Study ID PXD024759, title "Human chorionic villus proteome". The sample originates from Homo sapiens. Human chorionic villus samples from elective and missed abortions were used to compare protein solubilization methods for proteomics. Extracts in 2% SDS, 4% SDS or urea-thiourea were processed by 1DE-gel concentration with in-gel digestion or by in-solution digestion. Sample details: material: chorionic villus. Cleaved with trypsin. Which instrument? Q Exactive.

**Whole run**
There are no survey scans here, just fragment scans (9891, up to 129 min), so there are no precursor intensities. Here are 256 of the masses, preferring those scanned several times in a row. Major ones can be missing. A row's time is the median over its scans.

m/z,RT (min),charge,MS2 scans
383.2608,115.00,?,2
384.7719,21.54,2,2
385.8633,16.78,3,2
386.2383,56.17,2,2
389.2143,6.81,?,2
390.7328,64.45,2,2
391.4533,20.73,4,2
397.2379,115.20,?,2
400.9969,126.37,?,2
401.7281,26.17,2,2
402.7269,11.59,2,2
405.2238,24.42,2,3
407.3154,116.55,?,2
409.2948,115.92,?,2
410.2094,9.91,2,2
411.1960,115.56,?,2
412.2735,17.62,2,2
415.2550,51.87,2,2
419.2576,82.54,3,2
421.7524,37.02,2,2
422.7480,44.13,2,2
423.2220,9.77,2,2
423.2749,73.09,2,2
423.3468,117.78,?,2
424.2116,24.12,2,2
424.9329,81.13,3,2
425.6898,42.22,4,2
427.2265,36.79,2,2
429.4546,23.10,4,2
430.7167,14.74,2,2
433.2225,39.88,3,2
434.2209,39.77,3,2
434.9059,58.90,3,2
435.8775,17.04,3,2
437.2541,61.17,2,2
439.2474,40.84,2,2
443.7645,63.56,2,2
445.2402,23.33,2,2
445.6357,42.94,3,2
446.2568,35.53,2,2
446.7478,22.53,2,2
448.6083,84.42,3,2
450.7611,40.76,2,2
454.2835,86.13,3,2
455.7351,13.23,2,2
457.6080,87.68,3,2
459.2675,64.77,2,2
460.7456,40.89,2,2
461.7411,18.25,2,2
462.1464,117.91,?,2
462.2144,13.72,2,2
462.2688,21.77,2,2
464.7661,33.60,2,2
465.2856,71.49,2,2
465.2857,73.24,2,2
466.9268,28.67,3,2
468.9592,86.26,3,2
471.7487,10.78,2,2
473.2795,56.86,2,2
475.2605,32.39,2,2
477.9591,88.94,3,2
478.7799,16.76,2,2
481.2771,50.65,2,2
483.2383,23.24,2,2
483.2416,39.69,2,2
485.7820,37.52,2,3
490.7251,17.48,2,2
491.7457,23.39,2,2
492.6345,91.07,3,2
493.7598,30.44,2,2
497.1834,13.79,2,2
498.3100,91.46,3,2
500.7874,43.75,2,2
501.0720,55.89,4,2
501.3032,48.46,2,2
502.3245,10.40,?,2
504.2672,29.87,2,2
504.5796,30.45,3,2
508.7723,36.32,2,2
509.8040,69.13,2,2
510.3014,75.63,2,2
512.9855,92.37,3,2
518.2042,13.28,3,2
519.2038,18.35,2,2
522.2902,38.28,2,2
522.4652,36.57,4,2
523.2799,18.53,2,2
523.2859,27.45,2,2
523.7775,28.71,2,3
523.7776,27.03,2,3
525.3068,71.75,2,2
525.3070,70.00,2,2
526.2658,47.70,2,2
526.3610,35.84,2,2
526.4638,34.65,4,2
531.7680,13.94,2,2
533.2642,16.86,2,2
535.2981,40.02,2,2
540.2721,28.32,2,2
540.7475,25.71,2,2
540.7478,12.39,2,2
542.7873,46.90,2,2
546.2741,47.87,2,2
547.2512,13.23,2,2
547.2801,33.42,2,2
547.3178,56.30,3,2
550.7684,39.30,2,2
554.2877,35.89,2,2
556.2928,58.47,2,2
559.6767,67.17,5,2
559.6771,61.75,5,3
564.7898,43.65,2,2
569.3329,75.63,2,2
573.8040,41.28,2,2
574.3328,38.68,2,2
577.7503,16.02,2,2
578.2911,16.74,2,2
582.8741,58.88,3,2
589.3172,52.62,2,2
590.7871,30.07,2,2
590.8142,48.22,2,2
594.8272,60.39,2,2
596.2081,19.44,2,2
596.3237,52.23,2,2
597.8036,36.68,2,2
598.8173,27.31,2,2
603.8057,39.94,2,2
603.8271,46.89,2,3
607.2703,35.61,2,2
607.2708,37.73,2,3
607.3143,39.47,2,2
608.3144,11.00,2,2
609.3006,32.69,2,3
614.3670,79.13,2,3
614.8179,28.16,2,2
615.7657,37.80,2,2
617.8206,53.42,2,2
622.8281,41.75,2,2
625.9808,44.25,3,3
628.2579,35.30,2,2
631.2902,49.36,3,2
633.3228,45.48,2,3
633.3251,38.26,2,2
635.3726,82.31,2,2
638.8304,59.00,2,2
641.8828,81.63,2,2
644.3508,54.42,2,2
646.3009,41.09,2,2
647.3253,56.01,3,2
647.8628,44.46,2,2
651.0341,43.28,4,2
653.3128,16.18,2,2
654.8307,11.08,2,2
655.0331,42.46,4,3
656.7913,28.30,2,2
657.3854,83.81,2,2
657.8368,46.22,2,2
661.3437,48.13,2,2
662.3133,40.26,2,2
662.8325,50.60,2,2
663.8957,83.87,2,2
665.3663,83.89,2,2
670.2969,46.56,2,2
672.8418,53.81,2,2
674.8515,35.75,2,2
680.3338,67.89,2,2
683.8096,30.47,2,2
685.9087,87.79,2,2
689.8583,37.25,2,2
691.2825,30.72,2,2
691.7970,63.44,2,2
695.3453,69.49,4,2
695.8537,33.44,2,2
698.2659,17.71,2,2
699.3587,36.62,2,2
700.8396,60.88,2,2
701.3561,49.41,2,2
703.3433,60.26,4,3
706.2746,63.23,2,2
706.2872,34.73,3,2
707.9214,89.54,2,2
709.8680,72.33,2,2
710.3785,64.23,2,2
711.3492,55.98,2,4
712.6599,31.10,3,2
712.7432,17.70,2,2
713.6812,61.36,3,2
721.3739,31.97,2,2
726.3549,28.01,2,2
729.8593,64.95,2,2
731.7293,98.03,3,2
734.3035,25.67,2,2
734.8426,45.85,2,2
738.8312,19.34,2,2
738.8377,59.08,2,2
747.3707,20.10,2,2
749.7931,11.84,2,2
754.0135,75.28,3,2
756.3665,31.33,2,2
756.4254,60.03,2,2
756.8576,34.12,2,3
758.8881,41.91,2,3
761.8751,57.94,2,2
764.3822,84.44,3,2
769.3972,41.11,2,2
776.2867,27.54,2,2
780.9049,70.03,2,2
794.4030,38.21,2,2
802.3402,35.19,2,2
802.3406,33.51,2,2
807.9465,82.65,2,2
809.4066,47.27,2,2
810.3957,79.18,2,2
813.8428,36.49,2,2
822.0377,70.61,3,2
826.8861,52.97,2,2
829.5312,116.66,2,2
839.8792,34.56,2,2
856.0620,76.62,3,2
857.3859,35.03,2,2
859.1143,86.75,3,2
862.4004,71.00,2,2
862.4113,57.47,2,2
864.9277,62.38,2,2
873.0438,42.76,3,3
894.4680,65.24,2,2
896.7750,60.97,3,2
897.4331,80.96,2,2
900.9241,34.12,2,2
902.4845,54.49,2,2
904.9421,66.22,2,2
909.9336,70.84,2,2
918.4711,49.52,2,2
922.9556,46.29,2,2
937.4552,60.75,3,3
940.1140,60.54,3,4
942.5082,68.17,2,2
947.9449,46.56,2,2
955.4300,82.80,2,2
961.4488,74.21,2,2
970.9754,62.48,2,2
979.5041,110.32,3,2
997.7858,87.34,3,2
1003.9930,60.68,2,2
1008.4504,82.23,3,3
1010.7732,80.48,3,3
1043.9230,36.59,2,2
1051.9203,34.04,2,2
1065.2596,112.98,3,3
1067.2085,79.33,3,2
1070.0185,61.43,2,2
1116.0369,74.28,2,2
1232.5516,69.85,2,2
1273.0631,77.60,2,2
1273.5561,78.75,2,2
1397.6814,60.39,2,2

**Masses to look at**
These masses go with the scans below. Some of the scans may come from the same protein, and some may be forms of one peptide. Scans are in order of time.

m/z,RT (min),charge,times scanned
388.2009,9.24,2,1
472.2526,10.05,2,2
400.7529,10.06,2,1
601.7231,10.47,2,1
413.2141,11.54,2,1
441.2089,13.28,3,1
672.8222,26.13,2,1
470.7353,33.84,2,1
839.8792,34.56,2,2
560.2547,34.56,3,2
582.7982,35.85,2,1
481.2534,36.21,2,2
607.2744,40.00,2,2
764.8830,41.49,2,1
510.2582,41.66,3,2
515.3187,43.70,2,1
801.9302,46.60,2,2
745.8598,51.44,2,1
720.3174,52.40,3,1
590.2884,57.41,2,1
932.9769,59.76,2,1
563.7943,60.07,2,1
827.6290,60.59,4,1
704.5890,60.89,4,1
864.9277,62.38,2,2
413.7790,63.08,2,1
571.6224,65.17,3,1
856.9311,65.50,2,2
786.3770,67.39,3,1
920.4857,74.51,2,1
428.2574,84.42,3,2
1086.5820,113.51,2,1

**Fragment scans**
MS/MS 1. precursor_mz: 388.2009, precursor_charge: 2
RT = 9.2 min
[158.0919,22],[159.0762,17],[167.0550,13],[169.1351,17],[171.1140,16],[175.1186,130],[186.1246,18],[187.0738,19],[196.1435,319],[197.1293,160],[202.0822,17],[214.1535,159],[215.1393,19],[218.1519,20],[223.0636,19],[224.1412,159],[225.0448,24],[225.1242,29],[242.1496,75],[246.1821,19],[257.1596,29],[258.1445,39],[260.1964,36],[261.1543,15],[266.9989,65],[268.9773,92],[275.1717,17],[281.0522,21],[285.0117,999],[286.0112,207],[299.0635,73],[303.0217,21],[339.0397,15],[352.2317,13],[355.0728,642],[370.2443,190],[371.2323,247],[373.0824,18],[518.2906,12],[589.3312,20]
Likeliest peptide: ADAETLR (prob. 90%)
Ion assignments:
y1 175.1186
y1-NH3 158.0919
y5 589.3312
b2 187.0738
a2 159.0762
y4 518.2906

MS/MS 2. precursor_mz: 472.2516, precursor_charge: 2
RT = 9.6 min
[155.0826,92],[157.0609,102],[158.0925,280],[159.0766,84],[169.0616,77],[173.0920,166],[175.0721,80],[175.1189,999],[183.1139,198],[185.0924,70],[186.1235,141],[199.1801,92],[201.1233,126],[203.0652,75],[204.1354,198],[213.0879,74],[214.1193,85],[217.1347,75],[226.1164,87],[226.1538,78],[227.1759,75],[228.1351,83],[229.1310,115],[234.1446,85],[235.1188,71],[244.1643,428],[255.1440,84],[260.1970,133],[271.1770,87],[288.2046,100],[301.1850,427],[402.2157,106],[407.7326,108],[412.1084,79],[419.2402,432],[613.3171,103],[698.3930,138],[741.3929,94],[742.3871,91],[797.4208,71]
Likeliest peptide: EGERPSLR (prob. 25%) or QAEAQQLR (prob. 10%) or anything else (prob. 65%)
Ion assignments for the first candidate:
y1 175.1189
y1-NH3 158.0925
y7²⁺ 407.7326
y2 288.2046
y2-NH3 271.1770
a2 159.0766
y4-NH3²⁺ 228.1351
b2-H2O 169.0616
y7-NH3 797.4208

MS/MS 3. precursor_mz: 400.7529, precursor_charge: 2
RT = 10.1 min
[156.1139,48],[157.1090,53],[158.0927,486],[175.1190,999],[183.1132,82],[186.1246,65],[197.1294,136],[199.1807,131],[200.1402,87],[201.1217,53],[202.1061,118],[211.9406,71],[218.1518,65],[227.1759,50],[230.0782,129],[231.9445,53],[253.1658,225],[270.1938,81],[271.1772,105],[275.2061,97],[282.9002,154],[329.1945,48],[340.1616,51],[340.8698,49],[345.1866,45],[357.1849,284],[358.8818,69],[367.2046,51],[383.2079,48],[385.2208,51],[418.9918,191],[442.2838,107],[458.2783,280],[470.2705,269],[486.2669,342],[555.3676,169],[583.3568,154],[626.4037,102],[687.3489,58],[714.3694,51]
Likeliest peptide: RAEILAK (prob. 60%) or anything else (prob. 40%)
Ion assignments:
b3 357.1849
b4 470.2705
b5 583.3568
y2-H2O 200.1402
y2 218.1518
y2-NH3 201.1217
b3-NH3 340.1616
a3 329.1945

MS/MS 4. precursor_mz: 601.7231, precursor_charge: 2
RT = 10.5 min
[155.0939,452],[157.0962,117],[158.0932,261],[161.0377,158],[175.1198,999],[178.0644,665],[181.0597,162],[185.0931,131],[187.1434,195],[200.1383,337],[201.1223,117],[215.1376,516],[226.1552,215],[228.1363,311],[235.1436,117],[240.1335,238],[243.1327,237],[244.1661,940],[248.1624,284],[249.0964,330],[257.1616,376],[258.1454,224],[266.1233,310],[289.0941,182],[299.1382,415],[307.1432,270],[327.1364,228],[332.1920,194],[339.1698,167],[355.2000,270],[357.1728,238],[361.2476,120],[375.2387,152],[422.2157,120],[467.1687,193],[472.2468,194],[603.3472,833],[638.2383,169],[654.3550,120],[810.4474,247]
Likeliest peptide: C(cam)QEFGNC(cam)C(cam)K (prob. 90%)
Ion assignments:
y2 307.1432
y3 467.1687
b2 289.0941
y5 638.2383

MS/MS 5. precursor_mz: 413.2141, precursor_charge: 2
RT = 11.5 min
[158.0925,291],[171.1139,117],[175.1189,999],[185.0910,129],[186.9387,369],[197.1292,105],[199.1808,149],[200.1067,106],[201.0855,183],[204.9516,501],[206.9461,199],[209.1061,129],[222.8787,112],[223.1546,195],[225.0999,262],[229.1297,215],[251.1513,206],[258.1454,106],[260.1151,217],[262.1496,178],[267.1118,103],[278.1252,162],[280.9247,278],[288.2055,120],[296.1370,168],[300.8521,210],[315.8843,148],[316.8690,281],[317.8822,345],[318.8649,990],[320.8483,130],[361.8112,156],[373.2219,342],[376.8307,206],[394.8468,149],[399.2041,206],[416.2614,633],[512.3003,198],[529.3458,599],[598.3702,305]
Likeliest peptide: SPESHLR (prob. 95%)
Ion assignments:
y1 175.1189
y1-NH3 158.0925
y4 512.3003
b2 185.0910
y2 288.2055

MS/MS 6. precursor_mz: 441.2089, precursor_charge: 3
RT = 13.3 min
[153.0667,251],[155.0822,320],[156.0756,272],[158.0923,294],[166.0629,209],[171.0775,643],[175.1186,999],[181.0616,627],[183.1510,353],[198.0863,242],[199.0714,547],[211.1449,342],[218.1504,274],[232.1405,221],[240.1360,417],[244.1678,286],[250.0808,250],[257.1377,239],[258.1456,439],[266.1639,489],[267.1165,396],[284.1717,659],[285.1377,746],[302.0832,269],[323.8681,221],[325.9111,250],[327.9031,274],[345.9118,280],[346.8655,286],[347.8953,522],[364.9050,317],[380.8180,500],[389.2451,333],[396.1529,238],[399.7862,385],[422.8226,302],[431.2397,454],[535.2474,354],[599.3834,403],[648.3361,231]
Likeliest peptide: (pyro)-QASATTPGHESPR (prob. 50%) or anything else (prob. 50%)
Ion assignments:
y1 175.1186
a2 155.0822
y1-NH3 158.0923

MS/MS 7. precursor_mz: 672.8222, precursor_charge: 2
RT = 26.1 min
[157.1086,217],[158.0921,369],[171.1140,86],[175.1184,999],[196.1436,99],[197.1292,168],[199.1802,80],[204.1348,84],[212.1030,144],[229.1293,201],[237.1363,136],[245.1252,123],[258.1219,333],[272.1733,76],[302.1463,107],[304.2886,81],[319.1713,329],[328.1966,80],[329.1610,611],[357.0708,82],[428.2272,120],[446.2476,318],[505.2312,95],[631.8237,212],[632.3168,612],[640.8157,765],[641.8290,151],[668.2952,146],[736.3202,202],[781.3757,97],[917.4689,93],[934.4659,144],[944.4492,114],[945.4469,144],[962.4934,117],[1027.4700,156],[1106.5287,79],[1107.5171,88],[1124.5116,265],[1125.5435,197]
Likeliest peptide: RPM(ox)YIYGEGSR (prob. 90%) or RP(ox)MYIYGEGSR (prob. 10%)
Ion assignments for the first candidate:
y1 175.1184
parent-CH4SO²⁺ 640.8157
y1-NH3 158.0921
y3 319.1713
y1-H2O 157.1086
y6 668.2952
b2-NH3 237.1363
y2-NH3 245.1252
y8 944.4492
y3-NH3 302.1463
y7 781.3757
y5 505.2312

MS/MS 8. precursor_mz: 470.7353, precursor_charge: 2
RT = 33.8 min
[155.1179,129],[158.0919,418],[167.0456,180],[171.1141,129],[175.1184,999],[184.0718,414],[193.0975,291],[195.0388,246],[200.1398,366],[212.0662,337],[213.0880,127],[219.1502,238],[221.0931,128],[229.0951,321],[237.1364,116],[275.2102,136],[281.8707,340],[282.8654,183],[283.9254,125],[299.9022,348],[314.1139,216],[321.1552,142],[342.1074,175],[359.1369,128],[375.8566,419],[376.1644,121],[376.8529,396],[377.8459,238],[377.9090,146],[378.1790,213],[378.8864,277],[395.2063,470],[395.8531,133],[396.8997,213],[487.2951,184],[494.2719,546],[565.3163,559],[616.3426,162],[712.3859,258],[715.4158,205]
Likeliest peptide: NNFAVGYR (prob. 99%)
Ion assignments:
y1 175.1184
y5 565.3163
y4 494.2719
y3 395.2063
y1-NH3 158.0919
b2-NH3 212.0662
b2 229.0951
int GY-CO 193.0975
y6 712.3859
y3-NH3 378.1790
y2-NH3 321.1552
int AV 171.1141
b3-NH3 359.1369
int GY 221.0931
b3 376.1644

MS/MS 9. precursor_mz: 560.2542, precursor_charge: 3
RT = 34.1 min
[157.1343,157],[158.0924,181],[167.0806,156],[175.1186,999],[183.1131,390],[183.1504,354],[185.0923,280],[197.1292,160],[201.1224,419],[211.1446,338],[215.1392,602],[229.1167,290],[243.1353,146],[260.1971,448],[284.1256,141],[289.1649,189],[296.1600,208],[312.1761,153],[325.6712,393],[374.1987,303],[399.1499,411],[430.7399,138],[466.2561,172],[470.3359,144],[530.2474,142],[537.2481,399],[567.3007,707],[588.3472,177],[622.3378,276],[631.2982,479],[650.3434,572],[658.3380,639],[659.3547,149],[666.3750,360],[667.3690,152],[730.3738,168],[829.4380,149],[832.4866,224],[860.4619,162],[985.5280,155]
Likeliest peptide: LDDPSGSNYVTAM(ox)HR (prob. 90%)
Ion assignments:
y1 175.1186
y5-CH4SO 567.3007
y5 631.2982
a2 201.1224
b2 229.1167
y1-NH3 158.0924
y6 730.3738
y2 312.1761
y4 530.2474

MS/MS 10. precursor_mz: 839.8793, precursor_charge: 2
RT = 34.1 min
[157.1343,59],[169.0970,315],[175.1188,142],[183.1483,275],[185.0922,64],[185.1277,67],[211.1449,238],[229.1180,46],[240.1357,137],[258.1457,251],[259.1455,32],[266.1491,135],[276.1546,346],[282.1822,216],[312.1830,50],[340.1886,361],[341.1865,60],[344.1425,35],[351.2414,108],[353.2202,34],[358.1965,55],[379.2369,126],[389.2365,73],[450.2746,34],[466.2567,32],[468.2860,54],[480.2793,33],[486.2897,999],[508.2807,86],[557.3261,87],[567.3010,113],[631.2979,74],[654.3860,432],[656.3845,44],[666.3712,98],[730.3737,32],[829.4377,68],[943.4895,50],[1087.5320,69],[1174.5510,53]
The same neutral mass as scan 9, in a different charge state and at about the same time. The peaks in common include scan 9's b2, y1, y2, y5 and y6.
Likeliest peptide: LDDPSGSNYVTAM(ox)HR (prob. 90%)
Ion assignments:
y1 175.1188
y5-CH4SO 567.3010
y6-CH4SO 666.3712
y5 631.2979
y10-CH4SO 1087.5320
y2 312.1830
b2 229.1180
b3 344.1425
y6 730.3737

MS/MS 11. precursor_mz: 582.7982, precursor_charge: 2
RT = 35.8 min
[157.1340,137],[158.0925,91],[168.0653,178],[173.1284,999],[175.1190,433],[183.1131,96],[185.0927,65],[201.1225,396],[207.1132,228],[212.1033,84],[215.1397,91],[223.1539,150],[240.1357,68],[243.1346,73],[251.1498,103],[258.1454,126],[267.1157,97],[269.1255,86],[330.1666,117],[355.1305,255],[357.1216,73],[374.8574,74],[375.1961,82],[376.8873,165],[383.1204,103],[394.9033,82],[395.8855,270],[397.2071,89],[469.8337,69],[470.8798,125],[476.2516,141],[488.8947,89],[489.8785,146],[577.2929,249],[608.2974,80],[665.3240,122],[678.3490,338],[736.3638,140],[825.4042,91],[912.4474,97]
Likeliest peptide: SIEVAGPNSYK (prob. 99%)
Ion assignments:
a2 173.1284
b2 201.1225
y7 736.3638
y6 665.3240
b3 330.1666
b2-H2O 183.1131
y3 397.2071
int GPN 269.1255
y5 608.2974

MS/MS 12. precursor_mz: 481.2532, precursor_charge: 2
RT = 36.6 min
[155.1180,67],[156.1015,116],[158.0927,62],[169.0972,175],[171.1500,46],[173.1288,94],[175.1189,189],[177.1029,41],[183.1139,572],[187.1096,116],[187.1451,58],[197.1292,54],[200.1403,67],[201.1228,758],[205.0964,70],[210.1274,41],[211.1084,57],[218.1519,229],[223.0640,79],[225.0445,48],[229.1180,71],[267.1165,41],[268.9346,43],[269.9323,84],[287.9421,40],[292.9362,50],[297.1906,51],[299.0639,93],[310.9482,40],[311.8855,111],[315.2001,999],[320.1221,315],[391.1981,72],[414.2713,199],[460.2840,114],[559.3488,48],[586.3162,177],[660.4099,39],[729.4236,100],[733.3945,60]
Likeliest peptide: EVFGDVPAK (prob. 99%)
Ion assignments:
y3 315.2001
a2 201.1228
int FGD 320.1221
y2 218.1519
y4 414.2713
y6 586.3162
int PA 169.0972
b2 229.1180
int FG 205.0964
y2-H2O 200.1403
y7 733.3945
b2-H2O 211.1084
int VP 197.1292
y3-H2O 297.1906
int FG-CO 177.1029

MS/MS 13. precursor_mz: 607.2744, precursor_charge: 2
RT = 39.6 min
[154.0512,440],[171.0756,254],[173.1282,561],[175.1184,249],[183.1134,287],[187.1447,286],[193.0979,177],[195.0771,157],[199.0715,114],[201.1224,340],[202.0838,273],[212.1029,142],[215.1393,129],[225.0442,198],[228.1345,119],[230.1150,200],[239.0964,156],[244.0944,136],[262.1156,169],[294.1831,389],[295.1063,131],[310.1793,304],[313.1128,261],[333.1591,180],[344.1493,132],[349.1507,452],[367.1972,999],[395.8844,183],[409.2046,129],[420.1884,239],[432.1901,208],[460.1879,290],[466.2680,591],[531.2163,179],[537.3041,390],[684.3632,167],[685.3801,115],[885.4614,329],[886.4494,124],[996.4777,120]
Likeliest peptide: SM(ox)QDVVEDFK (prob. 60%) or anything else (prob. 40%)
Ion assignments:
y2 294.1831
b2-CH4SO 171.0756
y3 409.2046

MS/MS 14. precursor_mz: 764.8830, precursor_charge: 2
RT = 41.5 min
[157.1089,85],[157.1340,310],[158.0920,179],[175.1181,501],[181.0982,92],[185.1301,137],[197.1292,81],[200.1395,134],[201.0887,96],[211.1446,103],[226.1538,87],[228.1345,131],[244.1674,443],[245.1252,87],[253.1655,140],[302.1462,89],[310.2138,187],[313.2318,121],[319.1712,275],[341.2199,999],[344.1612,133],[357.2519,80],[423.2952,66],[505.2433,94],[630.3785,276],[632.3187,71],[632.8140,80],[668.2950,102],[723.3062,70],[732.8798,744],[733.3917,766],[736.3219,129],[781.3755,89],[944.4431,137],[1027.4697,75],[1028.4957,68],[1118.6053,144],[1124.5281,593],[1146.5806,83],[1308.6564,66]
Compared with scan 7, this peptide measures about 184.12 Da heavier. The peaks in common include that scan's y1, y3, y5, y6, y7 and y8.
Likeliest peptide: ALRPM(ox)YIYGEGSR (prob. 90%) or ALRP(ox)MYIYGEGSR (prob. 5%)
Ion assignments for the first candidate:
parent-CH4SO²⁺ 732.8798
y10-CH4SO 1124.5281
y1 175.1181
a2 157.1340
y3 319.1712
y1-NH3 158.0920
y8 944.4431
b2 185.1301
a3 313.2318
y6 668.2950
y5 505.2433
y3-NH3 302.1462
y7 781.3755
y2-NH3 245.1252
y1-H2O 157.1089

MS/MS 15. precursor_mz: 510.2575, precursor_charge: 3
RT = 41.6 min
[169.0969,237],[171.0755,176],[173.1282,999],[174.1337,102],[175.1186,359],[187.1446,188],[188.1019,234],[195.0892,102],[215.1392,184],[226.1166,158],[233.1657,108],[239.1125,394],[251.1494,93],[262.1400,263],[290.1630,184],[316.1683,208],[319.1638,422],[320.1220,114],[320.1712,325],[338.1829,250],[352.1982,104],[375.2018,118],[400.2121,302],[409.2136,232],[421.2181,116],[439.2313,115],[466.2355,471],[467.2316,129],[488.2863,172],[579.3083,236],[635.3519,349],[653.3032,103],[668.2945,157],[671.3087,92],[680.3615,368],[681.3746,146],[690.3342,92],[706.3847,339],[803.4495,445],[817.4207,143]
Likeliest peptide: unknown

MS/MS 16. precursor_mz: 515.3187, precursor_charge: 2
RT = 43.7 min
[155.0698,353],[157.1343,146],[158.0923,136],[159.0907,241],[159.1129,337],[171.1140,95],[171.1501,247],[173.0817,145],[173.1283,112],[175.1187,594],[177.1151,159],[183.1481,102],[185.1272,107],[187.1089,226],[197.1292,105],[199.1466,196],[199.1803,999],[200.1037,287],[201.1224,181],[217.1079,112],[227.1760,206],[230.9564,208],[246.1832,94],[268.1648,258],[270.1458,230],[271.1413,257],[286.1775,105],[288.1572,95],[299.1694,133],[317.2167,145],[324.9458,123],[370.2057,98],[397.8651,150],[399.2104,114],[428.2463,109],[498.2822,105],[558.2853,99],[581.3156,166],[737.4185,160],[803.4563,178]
Likeliest peptide: LLSTVAQAVK (prob. 90%)
Ion assignments:
a2 199.1803
int AQA 271.1413
int STV-H2O 270.1458
b2 227.1760
y8 803.4563
y3 317.2167
int VAQ 299.1694
y4-NH3 428.2463
int VAQA 370.2057
int STV 288.1572
y2 246.1832

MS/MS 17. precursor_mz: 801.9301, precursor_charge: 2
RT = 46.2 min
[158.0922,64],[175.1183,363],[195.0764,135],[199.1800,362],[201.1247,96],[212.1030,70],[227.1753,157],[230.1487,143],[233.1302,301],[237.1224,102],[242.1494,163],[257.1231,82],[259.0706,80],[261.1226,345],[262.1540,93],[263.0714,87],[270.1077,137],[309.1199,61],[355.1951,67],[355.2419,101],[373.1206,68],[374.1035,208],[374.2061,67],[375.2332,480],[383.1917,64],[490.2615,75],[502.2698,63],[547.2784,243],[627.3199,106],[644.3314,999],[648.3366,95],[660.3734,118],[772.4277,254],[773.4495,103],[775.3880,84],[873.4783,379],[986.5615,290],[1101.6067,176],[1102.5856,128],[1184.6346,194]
Likeliest peptide: LLQM(ox)DLTKPGDISR (prob. 99%)
Ion assignments:
y6 644.3314
y3 375.2332
y8 873.4783
y1 175.1183
a2 199.1800
y9 986.5615
y7 772.4277
y5 547.2784
y10 1101.6067
int LQ 242.1494
b2 227.1753
int TK 230.1487
int PGD 270.1077
y6-NH3 627.3199
int IS 201.1247
y2 262.1540
int M(ox)D 263.0714
y4 490.2615
y1-NH3 158.0922
int PGDI 383.1917
b4 502.2698

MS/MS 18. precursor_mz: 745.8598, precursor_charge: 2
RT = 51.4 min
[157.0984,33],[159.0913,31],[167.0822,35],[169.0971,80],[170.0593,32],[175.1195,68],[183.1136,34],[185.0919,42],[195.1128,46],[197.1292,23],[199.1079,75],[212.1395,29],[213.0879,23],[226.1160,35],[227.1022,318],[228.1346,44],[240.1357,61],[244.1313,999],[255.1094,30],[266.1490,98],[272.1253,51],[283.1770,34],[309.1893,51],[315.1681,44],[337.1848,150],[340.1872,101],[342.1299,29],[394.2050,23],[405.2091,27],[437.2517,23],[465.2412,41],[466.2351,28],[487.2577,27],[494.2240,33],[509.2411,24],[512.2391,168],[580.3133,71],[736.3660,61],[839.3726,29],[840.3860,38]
Likeliest peptide: GAVGDPELGDPPAAPQ (prob. 90%)
Ion assignments:
y2 244.1313
y2-NH3 227.1022
int PELGD 512.2391
int PPAA 337.1848
int PEL 340.1872
int PPA 266.1490
int PA 169.0971
y6 580.3133
int PAA 240.1357
int VGD 272.1253
int PP 195.1128
b3 228.1346
y3 315.1681
int DP-CO 185.0919
int VG 157.0984
int DPE 342.1299
y5-NH3 466.2351
int DP 213.0879

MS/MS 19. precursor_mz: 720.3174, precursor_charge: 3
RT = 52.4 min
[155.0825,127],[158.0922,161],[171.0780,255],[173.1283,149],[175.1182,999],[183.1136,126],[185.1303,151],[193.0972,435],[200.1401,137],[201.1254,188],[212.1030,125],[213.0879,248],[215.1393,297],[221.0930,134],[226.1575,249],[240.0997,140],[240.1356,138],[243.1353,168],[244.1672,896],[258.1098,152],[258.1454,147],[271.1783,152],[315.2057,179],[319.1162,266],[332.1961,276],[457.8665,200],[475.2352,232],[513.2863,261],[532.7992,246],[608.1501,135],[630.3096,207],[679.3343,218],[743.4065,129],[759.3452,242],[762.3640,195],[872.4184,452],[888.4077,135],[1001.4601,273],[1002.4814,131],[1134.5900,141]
Likeliest peptide: IENRFPDEATC(cam)M(ox)GFC(cam)APK (prob. 90%)
Ion assignments:
y2 244.1672
b7 872.4184
a2 215.1393
b8 1001.4601
b4 513.2863
y2-H2O 226.1575
y4 475.2352
y6 679.3343
y7-CH4SO 762.3640
y3 315.2057
b2 243.1353

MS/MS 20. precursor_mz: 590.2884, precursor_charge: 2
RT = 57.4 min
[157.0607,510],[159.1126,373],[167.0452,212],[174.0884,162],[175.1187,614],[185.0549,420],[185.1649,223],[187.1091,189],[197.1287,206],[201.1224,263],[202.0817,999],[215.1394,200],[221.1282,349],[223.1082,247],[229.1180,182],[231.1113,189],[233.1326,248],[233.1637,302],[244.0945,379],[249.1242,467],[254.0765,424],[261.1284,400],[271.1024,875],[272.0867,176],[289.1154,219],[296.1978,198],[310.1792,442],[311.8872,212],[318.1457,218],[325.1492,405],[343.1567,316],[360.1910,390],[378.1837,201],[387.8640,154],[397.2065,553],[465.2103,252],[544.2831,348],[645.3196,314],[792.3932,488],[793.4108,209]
Likeliest peptide: SNSVFTFSYK (prob. 99%)
Ion assignments:
b2 202.0817
b3-H2O 271.1024
y3 397.2065
y6 792.3932
y2 310.1792
b2-NH3 185.0549
y4 544.2831
y5 645.3196
b3 289.1154
b3-NH3 272.0867
a2 174.0884

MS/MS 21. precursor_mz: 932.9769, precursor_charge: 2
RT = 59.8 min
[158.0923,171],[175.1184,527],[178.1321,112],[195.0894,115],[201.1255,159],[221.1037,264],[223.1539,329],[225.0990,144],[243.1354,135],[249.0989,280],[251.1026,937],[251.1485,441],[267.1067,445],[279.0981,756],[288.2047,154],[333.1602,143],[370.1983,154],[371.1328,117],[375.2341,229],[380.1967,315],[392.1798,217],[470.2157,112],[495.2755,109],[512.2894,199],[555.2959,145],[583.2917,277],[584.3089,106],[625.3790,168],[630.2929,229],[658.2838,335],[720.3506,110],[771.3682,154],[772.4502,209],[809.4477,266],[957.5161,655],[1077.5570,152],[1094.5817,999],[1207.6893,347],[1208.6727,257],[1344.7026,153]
Likeliest peptide: DYIEHLHGQFLHSLR (prob. 99%)
Ion assignments:
y9 1094.5817
a2 251.1026
b2 279.0981
y8 957.5161
y1 175.1184
int EH 267.1067
int HL 251.1485
y10 1207.6893
b5 658.2838
int HL-CO 223.1539
int EH-H2O 249.0989
y3 375.2341
b3 392.1798
y6 772.4502
y4 512.2894
y1-NH3 158.0923
y5 625.3790
y2 288.2047
b6 771.3682
y11 1344.7026
y9-NH3 1077.5570
int HS 225.0990
int IE 243.1354
int HG 195.0894
int HGQF 470.2157
y4-NH3 495.2755

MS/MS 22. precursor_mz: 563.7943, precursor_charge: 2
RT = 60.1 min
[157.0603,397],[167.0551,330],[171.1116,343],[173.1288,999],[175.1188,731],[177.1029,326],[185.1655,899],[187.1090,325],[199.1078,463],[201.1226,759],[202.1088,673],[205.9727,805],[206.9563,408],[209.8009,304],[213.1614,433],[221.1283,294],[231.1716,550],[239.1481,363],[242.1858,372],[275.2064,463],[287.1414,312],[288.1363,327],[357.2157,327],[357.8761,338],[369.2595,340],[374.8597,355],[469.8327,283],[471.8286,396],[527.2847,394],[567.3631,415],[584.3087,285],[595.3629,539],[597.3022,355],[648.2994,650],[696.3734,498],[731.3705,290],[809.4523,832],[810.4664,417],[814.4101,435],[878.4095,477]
Likeliest peptide: KLDSM(ox)GFTVL (prob. 45%) or anything else (prob. 55%)
Ion assignments:
b6 648.2994
y2 231.1716
b8-H2O 878.4095
y2-H2O 213.1614
b5-CH4SO 527.2847
b2 242.1858
b3 357.2157
b5-H2O²⁺ 287.1414
b7-CH4SO 731.3705

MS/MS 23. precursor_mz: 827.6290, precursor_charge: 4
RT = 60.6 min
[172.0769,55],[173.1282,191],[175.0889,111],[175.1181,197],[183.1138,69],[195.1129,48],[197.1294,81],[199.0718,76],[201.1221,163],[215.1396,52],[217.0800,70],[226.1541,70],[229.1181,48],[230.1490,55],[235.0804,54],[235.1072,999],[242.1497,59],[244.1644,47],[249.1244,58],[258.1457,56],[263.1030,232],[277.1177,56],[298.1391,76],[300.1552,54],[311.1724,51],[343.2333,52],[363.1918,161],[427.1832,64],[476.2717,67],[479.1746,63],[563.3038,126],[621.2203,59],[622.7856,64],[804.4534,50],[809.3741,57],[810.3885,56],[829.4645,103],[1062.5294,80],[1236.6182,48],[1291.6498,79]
Likeliest peptide: DFESLC(cam)SDHEVSHSSDAITKEEIQSISEK (prob. 90%)
Ion assignments:
a2 235.1072
b2 263.1030
int SL-CO 173.1282
int SL 201.1221
y3 363.1918
y5 563.3038
int IT-H2O 197.1294
y9 1062.5294
y11 1291.6498
int ES-H2O 199.0718
int ES 217.0800
int SL-H2O 183.1138
y4 476.2717
b4 479.1746
int IQ 242.1497
int FE-CO 249.1244
y2-H2O 258.1457
int FE 277.1177
int TK 230.1490
int DAI 300.1552
int IT 215.1396
int ITK 343.2333
y7 804.4534
int EV 229.1181

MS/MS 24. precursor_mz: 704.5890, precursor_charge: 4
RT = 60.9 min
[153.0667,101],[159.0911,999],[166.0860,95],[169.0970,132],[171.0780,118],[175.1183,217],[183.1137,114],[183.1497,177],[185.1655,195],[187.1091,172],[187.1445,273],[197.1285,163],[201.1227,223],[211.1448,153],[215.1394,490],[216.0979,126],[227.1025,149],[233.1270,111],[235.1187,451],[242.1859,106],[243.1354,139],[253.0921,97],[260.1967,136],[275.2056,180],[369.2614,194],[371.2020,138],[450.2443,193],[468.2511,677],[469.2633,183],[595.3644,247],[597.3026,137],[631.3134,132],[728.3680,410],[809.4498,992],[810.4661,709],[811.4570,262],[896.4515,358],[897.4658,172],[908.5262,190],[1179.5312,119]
Likeliest peptide: EIIQNGHEEEPLENTWPAPYPHSK (prob. 90%)
Ion assignments:
immonium W 159.0911
y4 468.2511
a2 215.1394
y6 728.3680
y8 896.4515
y4-H2O 450.2443
b2 243.1354
y3 371.2020
y5 631.3134
b10 1179.5312

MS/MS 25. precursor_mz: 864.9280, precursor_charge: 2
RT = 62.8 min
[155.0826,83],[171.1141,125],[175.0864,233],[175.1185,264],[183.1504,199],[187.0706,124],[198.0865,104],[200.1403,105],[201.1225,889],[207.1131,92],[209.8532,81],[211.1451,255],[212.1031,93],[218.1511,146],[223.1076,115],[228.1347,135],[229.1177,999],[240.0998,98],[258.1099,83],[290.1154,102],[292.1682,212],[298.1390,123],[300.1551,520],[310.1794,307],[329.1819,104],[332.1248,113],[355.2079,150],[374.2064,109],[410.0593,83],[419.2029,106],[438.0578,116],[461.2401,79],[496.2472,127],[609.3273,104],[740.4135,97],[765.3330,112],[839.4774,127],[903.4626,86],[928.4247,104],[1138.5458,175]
Likeliest peptide: DLAYKPLYSW(ox)EEAK (prob. 35%) or anything else (prob. 65%)
Ion assignments:
b2 229.1177
a2 201.1225
b3 300.1551
int PL 211.1451
int PL-CO 183.1504
y9 1138.5458
y2 218.1511
int W(ox)E 332.1248
y6 765.3330
int PLY 374.2064
y2-H2O 200.1403
y3-H2O 329.1819
int SW(ox) 290.1154
int PLYS 461.2401

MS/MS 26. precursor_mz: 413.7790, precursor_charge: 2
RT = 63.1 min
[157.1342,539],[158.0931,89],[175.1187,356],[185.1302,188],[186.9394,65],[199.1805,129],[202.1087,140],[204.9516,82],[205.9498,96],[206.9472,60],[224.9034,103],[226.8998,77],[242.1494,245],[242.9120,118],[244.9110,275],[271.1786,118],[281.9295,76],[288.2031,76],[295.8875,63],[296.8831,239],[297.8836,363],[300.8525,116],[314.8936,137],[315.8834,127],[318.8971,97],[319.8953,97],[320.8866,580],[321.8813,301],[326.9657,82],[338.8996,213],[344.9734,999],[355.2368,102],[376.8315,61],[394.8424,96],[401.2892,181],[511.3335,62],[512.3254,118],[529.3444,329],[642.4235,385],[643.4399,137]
Likeliest peptide: ALLQLLR (prob. 99%)
Ion assignments:
a2 157.1342
y5 642.4235
y1 175.1187
y4 529.3444
b2 185.1302
y3 401.2892
y2-NH3 271.1786
y4-NH3 512.3254
int LLQ 355.2368
y1-NH3 158.0931
y2 288.2031
y4-H2O 511.3335

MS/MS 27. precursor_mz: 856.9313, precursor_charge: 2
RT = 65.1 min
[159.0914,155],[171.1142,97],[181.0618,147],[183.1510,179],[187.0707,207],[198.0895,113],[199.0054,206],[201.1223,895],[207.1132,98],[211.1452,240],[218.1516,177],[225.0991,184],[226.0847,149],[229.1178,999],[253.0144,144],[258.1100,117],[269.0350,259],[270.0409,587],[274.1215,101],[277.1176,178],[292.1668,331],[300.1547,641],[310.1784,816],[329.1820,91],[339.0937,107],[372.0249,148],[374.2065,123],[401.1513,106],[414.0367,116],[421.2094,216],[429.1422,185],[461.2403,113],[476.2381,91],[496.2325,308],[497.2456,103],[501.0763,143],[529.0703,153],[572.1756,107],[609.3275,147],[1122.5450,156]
Likeliest peptide: DLAYKPLYSWEEAK (prob. 90%)
Ion assignments:
b2 229.1178
a2 201.1223
b3 300.1547
y2 218.1516
y9 1122.5450
immonium W 159.0914
int PLY 374.2065
int PLYS 461.2403
y3-H2O 329.1820
y4 476.2381

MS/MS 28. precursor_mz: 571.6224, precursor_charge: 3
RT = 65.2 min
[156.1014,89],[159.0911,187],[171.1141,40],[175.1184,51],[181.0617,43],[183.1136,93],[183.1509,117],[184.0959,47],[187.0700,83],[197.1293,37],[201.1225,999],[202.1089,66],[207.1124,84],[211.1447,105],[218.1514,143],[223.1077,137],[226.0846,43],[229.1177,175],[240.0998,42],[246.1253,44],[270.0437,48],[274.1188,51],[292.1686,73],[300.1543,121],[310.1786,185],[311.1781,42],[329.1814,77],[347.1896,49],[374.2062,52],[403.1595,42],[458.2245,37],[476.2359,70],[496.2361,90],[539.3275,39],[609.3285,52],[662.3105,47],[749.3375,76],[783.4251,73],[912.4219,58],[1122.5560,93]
Same neutral mass as scan 27, in a different charge state and at about the same time. The peaks in common include scan 27's b2, b3, y2, y4 and y9.
Likeliest peptide: DLAYKPLYSWEEAK (prob. 99%)
Ion assignments:
a2 201.1225
immonium W 159.0911
b2 229.1177
y2 218.1514
b3 300.1543
int PL 211.1447
y9 1122.5560
y3-H2O 329.1814
y6 749.3375
b7-H2O 783.4251
y4 476.2359
y7 912.4219
int PLY 374.2062
int SW 274.1188
y3 347.1896
y5 662.3105
int SW-CO 246.1253
int SWE 403.1595
y4-H2O 458.2245

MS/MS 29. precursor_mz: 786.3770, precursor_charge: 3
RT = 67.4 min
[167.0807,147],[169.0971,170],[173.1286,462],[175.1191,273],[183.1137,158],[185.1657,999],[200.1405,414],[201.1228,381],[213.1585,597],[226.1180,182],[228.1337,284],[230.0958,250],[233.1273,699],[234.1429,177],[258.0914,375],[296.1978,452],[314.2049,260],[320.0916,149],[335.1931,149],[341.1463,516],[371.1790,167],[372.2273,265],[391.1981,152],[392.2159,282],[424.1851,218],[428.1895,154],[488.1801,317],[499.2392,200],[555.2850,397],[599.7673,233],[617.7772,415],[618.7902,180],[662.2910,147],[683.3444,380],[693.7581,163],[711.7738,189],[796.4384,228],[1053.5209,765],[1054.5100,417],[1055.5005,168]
Likeliest peptide: IVTVGSPAGDM(ox)PYPC(cam)LGAYGTSK (prob. 90%)
Ion assignments:
a2 185.1657
y10 1053.5209
b2 213.1585
int PAGD 341.1463
b3-H2O 296.1978
y5 555.2850
y7 683.3444
int PAGDM(ox) 488.1801
y4 392.2159
b3 314.2049
int PAG 226.1180
y2 234.1429
int PC(cam)L 371.1790
y3 335.1931
int GDM(ox) 320.0916

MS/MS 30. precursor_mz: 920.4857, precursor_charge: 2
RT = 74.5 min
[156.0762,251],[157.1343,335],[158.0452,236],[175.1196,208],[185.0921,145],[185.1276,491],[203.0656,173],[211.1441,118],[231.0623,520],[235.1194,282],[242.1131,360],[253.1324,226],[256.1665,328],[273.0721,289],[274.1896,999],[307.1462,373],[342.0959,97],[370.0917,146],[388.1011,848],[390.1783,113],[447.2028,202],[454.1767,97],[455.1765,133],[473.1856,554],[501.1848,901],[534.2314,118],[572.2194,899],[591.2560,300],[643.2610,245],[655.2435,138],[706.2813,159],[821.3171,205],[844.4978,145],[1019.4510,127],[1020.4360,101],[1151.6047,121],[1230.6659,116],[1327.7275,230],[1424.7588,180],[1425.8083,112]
Likeliest peptide: ALAC(cam)PPGSLETLQLDVR (prob. 99%)
Ion assignments:
y2 274.1896
b2 185.1276
int PGS 242.1131
a2 157.1343
b3 256.1665
y12 1327.7275
y1 175.1196
y13 1424.7588
y7 844.4978
y11 1230.6659

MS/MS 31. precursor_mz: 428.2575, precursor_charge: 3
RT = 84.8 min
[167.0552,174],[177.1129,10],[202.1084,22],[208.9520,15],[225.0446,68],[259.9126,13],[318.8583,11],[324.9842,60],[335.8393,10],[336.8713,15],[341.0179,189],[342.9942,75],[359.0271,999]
Likeliest peptide: no peptide assigned

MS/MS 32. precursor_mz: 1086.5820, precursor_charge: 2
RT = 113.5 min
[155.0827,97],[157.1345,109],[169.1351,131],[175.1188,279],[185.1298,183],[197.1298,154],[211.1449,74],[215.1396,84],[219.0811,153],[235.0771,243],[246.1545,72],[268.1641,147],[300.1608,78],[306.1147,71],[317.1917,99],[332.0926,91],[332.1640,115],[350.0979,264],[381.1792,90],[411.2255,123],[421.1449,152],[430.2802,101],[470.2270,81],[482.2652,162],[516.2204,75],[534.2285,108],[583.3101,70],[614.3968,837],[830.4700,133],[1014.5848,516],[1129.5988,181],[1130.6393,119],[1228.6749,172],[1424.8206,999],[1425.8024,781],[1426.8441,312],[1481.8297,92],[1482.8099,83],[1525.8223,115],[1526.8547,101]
Likeliest peptide: LAM(ox)SDLTPVVDAITDALLAAR (prob. 99%)
Ion assignments:
y14 1424.8206
y6 614.3968
y10 1014.5848
y1 175.1188
int M(ox)SD 350.0979
b2 185.1298
y11 1129.5988
y12 1228.6749
int PV 197.1298
int AM(ox) 219.0811
b3-CH4SO 268.1641
y8 830.4700
int PV-CO 169.1351
int PVVD 411.2255
b3 332.1640
a2 157.1345
b5 534.2285
y4 430.2802
y3 317.1917
int M(ox)SD-H2O 332.0926
int LT 215.1396
b5-CH4SO 470.2270
y3-NH3 300.1608
b5-H2O 516.2204
y2 246.1545
b6-CH4SO 583.3101

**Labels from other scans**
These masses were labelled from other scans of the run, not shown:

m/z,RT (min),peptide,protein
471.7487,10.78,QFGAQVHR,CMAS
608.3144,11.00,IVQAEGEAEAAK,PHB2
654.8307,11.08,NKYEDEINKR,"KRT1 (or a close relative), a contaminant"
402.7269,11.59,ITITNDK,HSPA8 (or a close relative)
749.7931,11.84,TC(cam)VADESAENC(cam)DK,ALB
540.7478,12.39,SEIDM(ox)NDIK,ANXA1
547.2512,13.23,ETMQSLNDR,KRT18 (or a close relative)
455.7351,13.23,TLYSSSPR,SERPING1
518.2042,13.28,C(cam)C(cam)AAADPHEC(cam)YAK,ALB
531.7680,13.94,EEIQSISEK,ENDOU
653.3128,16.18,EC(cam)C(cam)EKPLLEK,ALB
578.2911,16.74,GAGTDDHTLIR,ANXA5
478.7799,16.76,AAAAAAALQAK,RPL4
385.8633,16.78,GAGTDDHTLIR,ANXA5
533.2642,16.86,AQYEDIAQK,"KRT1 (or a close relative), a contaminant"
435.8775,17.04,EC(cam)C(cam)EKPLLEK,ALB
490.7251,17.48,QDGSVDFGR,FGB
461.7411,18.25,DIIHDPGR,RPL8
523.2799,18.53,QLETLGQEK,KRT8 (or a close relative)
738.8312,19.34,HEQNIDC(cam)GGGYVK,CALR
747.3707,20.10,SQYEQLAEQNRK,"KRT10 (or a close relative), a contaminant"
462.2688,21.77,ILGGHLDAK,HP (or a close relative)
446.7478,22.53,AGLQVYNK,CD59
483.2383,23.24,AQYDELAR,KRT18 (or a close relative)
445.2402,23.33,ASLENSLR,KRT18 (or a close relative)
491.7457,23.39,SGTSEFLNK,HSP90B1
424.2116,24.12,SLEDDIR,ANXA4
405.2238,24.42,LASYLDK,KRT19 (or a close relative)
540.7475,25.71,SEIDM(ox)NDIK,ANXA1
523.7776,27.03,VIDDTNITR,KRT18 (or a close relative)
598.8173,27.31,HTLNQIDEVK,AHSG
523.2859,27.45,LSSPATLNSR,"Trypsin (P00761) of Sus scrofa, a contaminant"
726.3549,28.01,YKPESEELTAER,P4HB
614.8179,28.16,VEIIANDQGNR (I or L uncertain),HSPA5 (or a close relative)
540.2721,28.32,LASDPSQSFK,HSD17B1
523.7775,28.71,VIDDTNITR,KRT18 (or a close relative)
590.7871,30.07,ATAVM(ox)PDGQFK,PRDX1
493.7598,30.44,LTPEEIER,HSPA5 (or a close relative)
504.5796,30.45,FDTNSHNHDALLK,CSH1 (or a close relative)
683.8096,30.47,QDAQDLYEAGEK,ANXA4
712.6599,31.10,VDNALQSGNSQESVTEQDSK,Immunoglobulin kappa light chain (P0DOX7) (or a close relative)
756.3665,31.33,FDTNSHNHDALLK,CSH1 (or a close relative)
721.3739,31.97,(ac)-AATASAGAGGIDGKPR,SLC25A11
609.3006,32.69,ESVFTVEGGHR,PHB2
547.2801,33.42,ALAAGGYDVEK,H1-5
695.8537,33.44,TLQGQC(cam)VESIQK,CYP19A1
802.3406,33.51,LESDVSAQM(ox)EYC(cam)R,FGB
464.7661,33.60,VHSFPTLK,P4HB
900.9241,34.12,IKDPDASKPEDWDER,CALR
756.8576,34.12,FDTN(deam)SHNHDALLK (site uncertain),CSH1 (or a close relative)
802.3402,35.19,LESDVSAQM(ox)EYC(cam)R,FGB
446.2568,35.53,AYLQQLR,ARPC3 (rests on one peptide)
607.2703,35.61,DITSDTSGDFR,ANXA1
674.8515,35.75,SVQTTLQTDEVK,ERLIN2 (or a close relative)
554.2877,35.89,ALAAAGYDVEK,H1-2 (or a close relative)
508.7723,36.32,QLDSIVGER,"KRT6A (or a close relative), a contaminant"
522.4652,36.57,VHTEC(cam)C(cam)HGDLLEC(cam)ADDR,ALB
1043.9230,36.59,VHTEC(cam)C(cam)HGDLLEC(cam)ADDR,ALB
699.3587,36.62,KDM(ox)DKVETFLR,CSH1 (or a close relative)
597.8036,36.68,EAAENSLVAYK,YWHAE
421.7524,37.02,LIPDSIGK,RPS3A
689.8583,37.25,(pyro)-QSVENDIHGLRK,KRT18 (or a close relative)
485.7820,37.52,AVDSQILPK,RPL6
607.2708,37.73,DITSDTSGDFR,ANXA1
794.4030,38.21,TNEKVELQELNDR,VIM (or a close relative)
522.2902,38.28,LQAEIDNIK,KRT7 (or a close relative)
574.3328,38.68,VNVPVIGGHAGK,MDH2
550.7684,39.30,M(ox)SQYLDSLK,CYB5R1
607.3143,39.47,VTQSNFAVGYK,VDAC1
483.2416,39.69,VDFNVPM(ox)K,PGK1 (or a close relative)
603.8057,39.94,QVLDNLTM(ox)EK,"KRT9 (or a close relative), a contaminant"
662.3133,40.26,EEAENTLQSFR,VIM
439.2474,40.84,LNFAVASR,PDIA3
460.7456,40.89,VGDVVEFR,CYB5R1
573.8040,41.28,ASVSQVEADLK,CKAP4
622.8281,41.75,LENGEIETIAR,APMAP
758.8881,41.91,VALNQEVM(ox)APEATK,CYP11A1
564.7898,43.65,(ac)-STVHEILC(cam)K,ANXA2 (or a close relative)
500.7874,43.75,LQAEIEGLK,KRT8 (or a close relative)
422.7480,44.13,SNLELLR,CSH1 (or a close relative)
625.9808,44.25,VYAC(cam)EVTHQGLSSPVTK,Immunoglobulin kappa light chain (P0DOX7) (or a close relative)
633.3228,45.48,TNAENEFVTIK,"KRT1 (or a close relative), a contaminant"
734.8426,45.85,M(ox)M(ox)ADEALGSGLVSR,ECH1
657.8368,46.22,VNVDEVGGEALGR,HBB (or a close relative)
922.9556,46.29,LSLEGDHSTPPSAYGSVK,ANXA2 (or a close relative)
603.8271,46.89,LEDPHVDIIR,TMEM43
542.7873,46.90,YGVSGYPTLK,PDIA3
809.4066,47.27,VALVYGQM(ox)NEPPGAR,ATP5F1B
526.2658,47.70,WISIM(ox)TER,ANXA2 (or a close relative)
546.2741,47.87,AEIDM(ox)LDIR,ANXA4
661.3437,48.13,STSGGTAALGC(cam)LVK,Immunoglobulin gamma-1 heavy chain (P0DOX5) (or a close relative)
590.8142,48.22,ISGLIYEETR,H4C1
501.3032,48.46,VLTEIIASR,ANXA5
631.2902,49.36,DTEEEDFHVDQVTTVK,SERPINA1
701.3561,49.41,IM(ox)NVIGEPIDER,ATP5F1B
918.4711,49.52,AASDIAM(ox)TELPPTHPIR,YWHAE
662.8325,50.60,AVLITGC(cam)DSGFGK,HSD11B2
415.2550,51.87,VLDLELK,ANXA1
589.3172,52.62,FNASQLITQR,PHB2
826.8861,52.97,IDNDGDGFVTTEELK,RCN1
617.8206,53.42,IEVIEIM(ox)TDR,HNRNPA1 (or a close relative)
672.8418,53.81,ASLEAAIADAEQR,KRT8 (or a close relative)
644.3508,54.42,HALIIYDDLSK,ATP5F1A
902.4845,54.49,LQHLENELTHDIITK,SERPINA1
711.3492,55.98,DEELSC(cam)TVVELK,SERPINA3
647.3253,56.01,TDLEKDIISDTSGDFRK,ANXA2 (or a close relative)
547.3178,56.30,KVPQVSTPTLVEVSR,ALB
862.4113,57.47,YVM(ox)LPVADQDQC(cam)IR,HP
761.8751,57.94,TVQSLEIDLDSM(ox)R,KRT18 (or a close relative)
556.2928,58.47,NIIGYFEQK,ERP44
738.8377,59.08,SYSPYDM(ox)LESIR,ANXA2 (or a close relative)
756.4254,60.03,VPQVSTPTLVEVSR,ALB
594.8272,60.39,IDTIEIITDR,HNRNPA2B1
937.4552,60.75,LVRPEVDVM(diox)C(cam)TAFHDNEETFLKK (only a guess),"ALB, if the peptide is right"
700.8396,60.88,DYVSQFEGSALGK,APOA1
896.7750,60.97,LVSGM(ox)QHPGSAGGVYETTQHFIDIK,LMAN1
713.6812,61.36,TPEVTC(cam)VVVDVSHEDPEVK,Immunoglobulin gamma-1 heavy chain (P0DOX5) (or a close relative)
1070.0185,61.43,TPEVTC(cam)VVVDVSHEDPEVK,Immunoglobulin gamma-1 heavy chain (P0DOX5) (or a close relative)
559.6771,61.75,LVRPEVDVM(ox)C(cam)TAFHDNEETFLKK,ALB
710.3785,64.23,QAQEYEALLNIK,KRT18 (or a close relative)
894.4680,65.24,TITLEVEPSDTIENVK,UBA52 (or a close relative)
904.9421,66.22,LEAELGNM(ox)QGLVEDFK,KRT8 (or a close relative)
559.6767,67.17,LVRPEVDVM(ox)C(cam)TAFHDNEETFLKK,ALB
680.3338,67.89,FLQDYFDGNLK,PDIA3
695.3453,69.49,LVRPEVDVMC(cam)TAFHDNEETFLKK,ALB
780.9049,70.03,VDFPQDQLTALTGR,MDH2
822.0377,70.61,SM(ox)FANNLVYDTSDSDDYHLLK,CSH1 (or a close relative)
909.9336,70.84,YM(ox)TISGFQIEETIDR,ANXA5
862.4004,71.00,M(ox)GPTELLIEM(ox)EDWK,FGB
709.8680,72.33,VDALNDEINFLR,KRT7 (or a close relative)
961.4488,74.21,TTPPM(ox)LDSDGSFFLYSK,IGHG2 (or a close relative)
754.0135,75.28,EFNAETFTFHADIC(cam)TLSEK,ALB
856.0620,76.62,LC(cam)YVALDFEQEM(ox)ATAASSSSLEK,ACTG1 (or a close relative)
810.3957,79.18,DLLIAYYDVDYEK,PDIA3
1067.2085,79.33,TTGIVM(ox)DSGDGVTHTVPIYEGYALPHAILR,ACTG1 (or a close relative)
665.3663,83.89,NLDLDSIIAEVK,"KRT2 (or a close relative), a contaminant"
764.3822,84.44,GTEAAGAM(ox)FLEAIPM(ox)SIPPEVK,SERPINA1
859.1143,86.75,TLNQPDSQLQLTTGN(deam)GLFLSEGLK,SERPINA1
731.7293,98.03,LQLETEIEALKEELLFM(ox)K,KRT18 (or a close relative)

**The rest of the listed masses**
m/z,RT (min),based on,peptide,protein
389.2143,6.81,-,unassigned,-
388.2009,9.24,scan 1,ADAETLR,ANXA5
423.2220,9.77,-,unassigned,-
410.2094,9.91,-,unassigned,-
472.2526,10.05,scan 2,EGERPSLR (only a guess),-
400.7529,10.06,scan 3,RAEILAK (uncertain),-
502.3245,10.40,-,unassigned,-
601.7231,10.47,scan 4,C(cam)QEFGNC(cam)C(cam)K,ENDOU
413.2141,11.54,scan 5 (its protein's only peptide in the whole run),SPESHLR,UPF2 (rests on one peptide)
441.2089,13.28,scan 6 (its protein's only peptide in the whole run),(pyro)-QASATTPGHESPR (uncertain),"BSN, if the peptide is right (rests on one peptide)"
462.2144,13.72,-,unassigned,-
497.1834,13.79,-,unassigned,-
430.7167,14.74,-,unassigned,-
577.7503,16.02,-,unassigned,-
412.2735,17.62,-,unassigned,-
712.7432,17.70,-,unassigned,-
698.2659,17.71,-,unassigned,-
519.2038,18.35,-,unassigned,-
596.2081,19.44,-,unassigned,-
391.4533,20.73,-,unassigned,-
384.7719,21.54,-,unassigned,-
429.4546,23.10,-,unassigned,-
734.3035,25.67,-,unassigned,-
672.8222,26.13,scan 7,RPM(ox)YIYGEGSR (site uncertain),HSD3B1
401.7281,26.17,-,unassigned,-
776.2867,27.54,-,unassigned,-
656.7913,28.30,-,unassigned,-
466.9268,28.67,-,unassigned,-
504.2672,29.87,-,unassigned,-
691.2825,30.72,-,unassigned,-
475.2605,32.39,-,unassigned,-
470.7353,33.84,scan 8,NNFAVGYR,VDAC2
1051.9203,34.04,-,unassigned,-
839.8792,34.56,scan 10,LDDPSGSNYVTAM(ox)HR,HSD17B1
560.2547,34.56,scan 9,LDDPSGSNYVTAM(ox)HR,HSD17B1
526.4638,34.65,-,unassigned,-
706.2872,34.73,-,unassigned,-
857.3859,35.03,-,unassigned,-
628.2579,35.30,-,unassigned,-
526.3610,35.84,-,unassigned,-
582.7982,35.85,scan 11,SIEVAGPNSYK,HSD3B1 (or a close relative)
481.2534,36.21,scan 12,EVFGDVPAK,HSD17B1
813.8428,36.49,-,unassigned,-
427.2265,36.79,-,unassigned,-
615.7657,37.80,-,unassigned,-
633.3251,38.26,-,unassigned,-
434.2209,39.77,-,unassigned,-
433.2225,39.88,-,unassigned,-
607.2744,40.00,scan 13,SM(ox)QDVVEDFK (uncertain),"KRT7 (or a close relative), if the peptide is right"
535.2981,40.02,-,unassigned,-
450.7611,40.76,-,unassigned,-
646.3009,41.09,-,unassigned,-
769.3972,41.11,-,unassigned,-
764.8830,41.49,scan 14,ALRPM(ox)YIYGEGSR (site uncertain),HSD3B1
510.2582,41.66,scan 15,unassigned,-
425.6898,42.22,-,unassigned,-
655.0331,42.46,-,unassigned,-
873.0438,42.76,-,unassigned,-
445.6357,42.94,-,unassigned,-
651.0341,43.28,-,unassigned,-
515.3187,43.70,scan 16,LLSTVAQAVK,PDIA5
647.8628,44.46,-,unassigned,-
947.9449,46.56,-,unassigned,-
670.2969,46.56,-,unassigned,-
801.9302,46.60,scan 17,LLQM(ox)DLTKPGDISR,HSD11B2
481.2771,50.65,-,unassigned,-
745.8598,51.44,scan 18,GAVGDPELGDPPAAPQ,HSD17B1
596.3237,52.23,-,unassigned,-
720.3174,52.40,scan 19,IENRFPDEATC(cam)M(ox)GFC(cam)APK,TFPI2
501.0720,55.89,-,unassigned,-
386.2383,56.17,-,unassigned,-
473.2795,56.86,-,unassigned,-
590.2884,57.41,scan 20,SNSVFTFSYK,HSD3B1 (or a close relative)
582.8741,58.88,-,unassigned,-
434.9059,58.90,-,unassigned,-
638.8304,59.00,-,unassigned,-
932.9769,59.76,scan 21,DYIEHLHGQFLHSLR,HSD11B2
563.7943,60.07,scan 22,KLDSM(ox)GFTVL (only a guess),"HSD11B2, if the peptide is right"
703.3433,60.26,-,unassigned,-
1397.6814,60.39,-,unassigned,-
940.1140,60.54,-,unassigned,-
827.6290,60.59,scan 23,DFESLC(cam)SDHEVSHSSDAITKEEIQSISEK,ENDOU
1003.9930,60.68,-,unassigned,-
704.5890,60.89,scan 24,EIIQNGHEEEPLENTWPAPYPHSK,HSD3B1
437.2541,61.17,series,"probably a PEG-type polymer or detergent, one of a series with steps of C2H4O",-
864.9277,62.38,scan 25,DLAYKPLYSW(ox)EEAK (only a guess),"HSD3B1 (or a close relative), if the peptide is right"
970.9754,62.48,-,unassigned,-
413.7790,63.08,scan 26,ALLQLLR,HSD11B2 (or a close relative)
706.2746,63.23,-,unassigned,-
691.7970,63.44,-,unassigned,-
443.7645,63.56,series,"probably a PEG-type polymer or detergent, one of a series with steps of C2H4O",-
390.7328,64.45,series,"probably a PEG-type polymer or detergent, one of a series with steps of C2H4O",-
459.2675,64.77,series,"probably a PEG-type polymer or detergent, one of a series with steps of C2H4O",-
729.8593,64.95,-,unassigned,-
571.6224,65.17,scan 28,DLAYKPLYSWEEAK,HSD3B1 (or a close relative)
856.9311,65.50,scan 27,DLAYKPLYSWEEAK,HSD3B1 (or a close relative)
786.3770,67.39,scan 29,IVTVGSPAGDM(ox)PYPC(cam)LGAYGTSK,HSD11B2
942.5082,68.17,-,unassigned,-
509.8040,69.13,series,"probably a PEG-type polymer or detergent, one of a series with steps of C2H4O",-
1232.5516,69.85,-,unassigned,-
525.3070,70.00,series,"probably a PEG-type polymer or detergent, one of a series with steps of C2H4O",-
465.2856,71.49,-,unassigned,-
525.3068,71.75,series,"probably a PEG-type polymer or detergent, one of a series with steps of C2H4O",-
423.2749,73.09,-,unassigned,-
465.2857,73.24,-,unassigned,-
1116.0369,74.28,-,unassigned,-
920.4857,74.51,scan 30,ALAC(cam)PPGSLETLQLDVR,HSD17B1
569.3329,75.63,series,"probably a PEG-type polymer or detergent, one of a series with steps of C2H4O",-
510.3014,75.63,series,"probably a PEG-type polymer or detergent, one of a series with steps of C2H4O",-
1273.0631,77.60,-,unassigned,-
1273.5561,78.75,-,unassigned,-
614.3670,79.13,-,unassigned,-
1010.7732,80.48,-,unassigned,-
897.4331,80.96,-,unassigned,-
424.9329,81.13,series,"probably a PEG-type polymer or detergent, one of a series with steps of C2H4O",-
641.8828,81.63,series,"probably a PEG-type polymer or detergent, one of a series with steps of C2H4O",-
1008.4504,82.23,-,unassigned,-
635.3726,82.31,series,"probably a PEG-type polymer or detergent, one of a series with steps of C2H4O",-
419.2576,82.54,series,"probably a PEG-type polymer or detergent, one of a series with steps of C2H4O",-
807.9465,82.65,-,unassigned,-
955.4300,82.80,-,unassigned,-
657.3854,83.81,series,"probably a PEG-type polymer or detergent, one of a series with steps of C2H4O",-
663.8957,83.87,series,"probably a PEG-type polymer or detergent, one of a series with steps of C2H4O",-
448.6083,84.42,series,"probably a PEG-type polymer or detergent, one of a series with steps of C2H4O",-
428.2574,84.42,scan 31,"probably a PEG-type polymer or detergent, one of a series with steps of C2H4O",-
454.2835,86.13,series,"probably a PEG-type polymer or detergent, one of a series with steps of C2H4O",-
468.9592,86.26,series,"probably a PEG-type polymer or detergent, one of a series with steps of C2H4O",-
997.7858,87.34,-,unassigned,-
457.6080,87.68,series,"probably a PEG-type polymer or detergent, one of a series with steps of C2H4O",-
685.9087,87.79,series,"probably a PEG-type polymer or detergent, one of a series with steps of C2H4O",-
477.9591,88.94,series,"probably a PEG-type polymer or detergent, one of a series with steps of C2H4O",-
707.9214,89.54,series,"probably a PEG-type polymer or detergent, one of a series with steps of C2H4O",-
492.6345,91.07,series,"probably a PEG-type polymer or detergent, one of a series with steps of C2H4O",-
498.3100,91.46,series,"probably a PEG-type polymer or detergent, one of a series with steps of C2H4O",-
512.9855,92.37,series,"probably a PEG-type polymer or detergent, one of a series with steps of C2H4O",-
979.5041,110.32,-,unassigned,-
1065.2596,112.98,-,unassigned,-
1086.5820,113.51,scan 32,LAM(ox)SDLTPVVDAITDALLAAR,HSD11B2
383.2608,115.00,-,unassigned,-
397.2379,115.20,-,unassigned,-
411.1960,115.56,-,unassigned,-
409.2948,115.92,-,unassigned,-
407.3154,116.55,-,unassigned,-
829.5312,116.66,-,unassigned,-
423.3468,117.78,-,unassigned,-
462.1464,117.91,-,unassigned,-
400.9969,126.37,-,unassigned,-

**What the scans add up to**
- Scans 4 and 23: 2 peptides of Uridylate-specific endoribonuclease (ENDOU, P21128). These scans cover residues 110-147 of its 410 residues.
- Scans 7, 11, 14, 20, 24, 27 and 28: 6 peptides of 3 beta-hydroxysteroid dehydrogenase/Delta 5-->4-isomerase type 1 (HSD3B1, P14060). These scans cover residues 125-159, 184-196, 323-332 and 337-350 of its 373 residues. 3 of the peptides could also come from a close relative. Scan 25 may belong here too.
- Scans 9, 10, 12, 18 and 30: 4 peptides of 17-beta-hydroxysteroid dehydrogenase type 1 (HSD17B1, P14061). These scans cover residues 52-68, 268-291 and 313-328 of its 328 residues.
- Scans 17, 21, 26, 29 and 32: 5 peptides of 11-beta-hydroxysteroid dehydrogenase type 2 (HSD11B2, P80365). These scans cover residues 19-25, 134-147, 214-236 and 298-333 of its 405 residues. 1 of the peptides could also come from a close relative. Scan 22 may belong here too.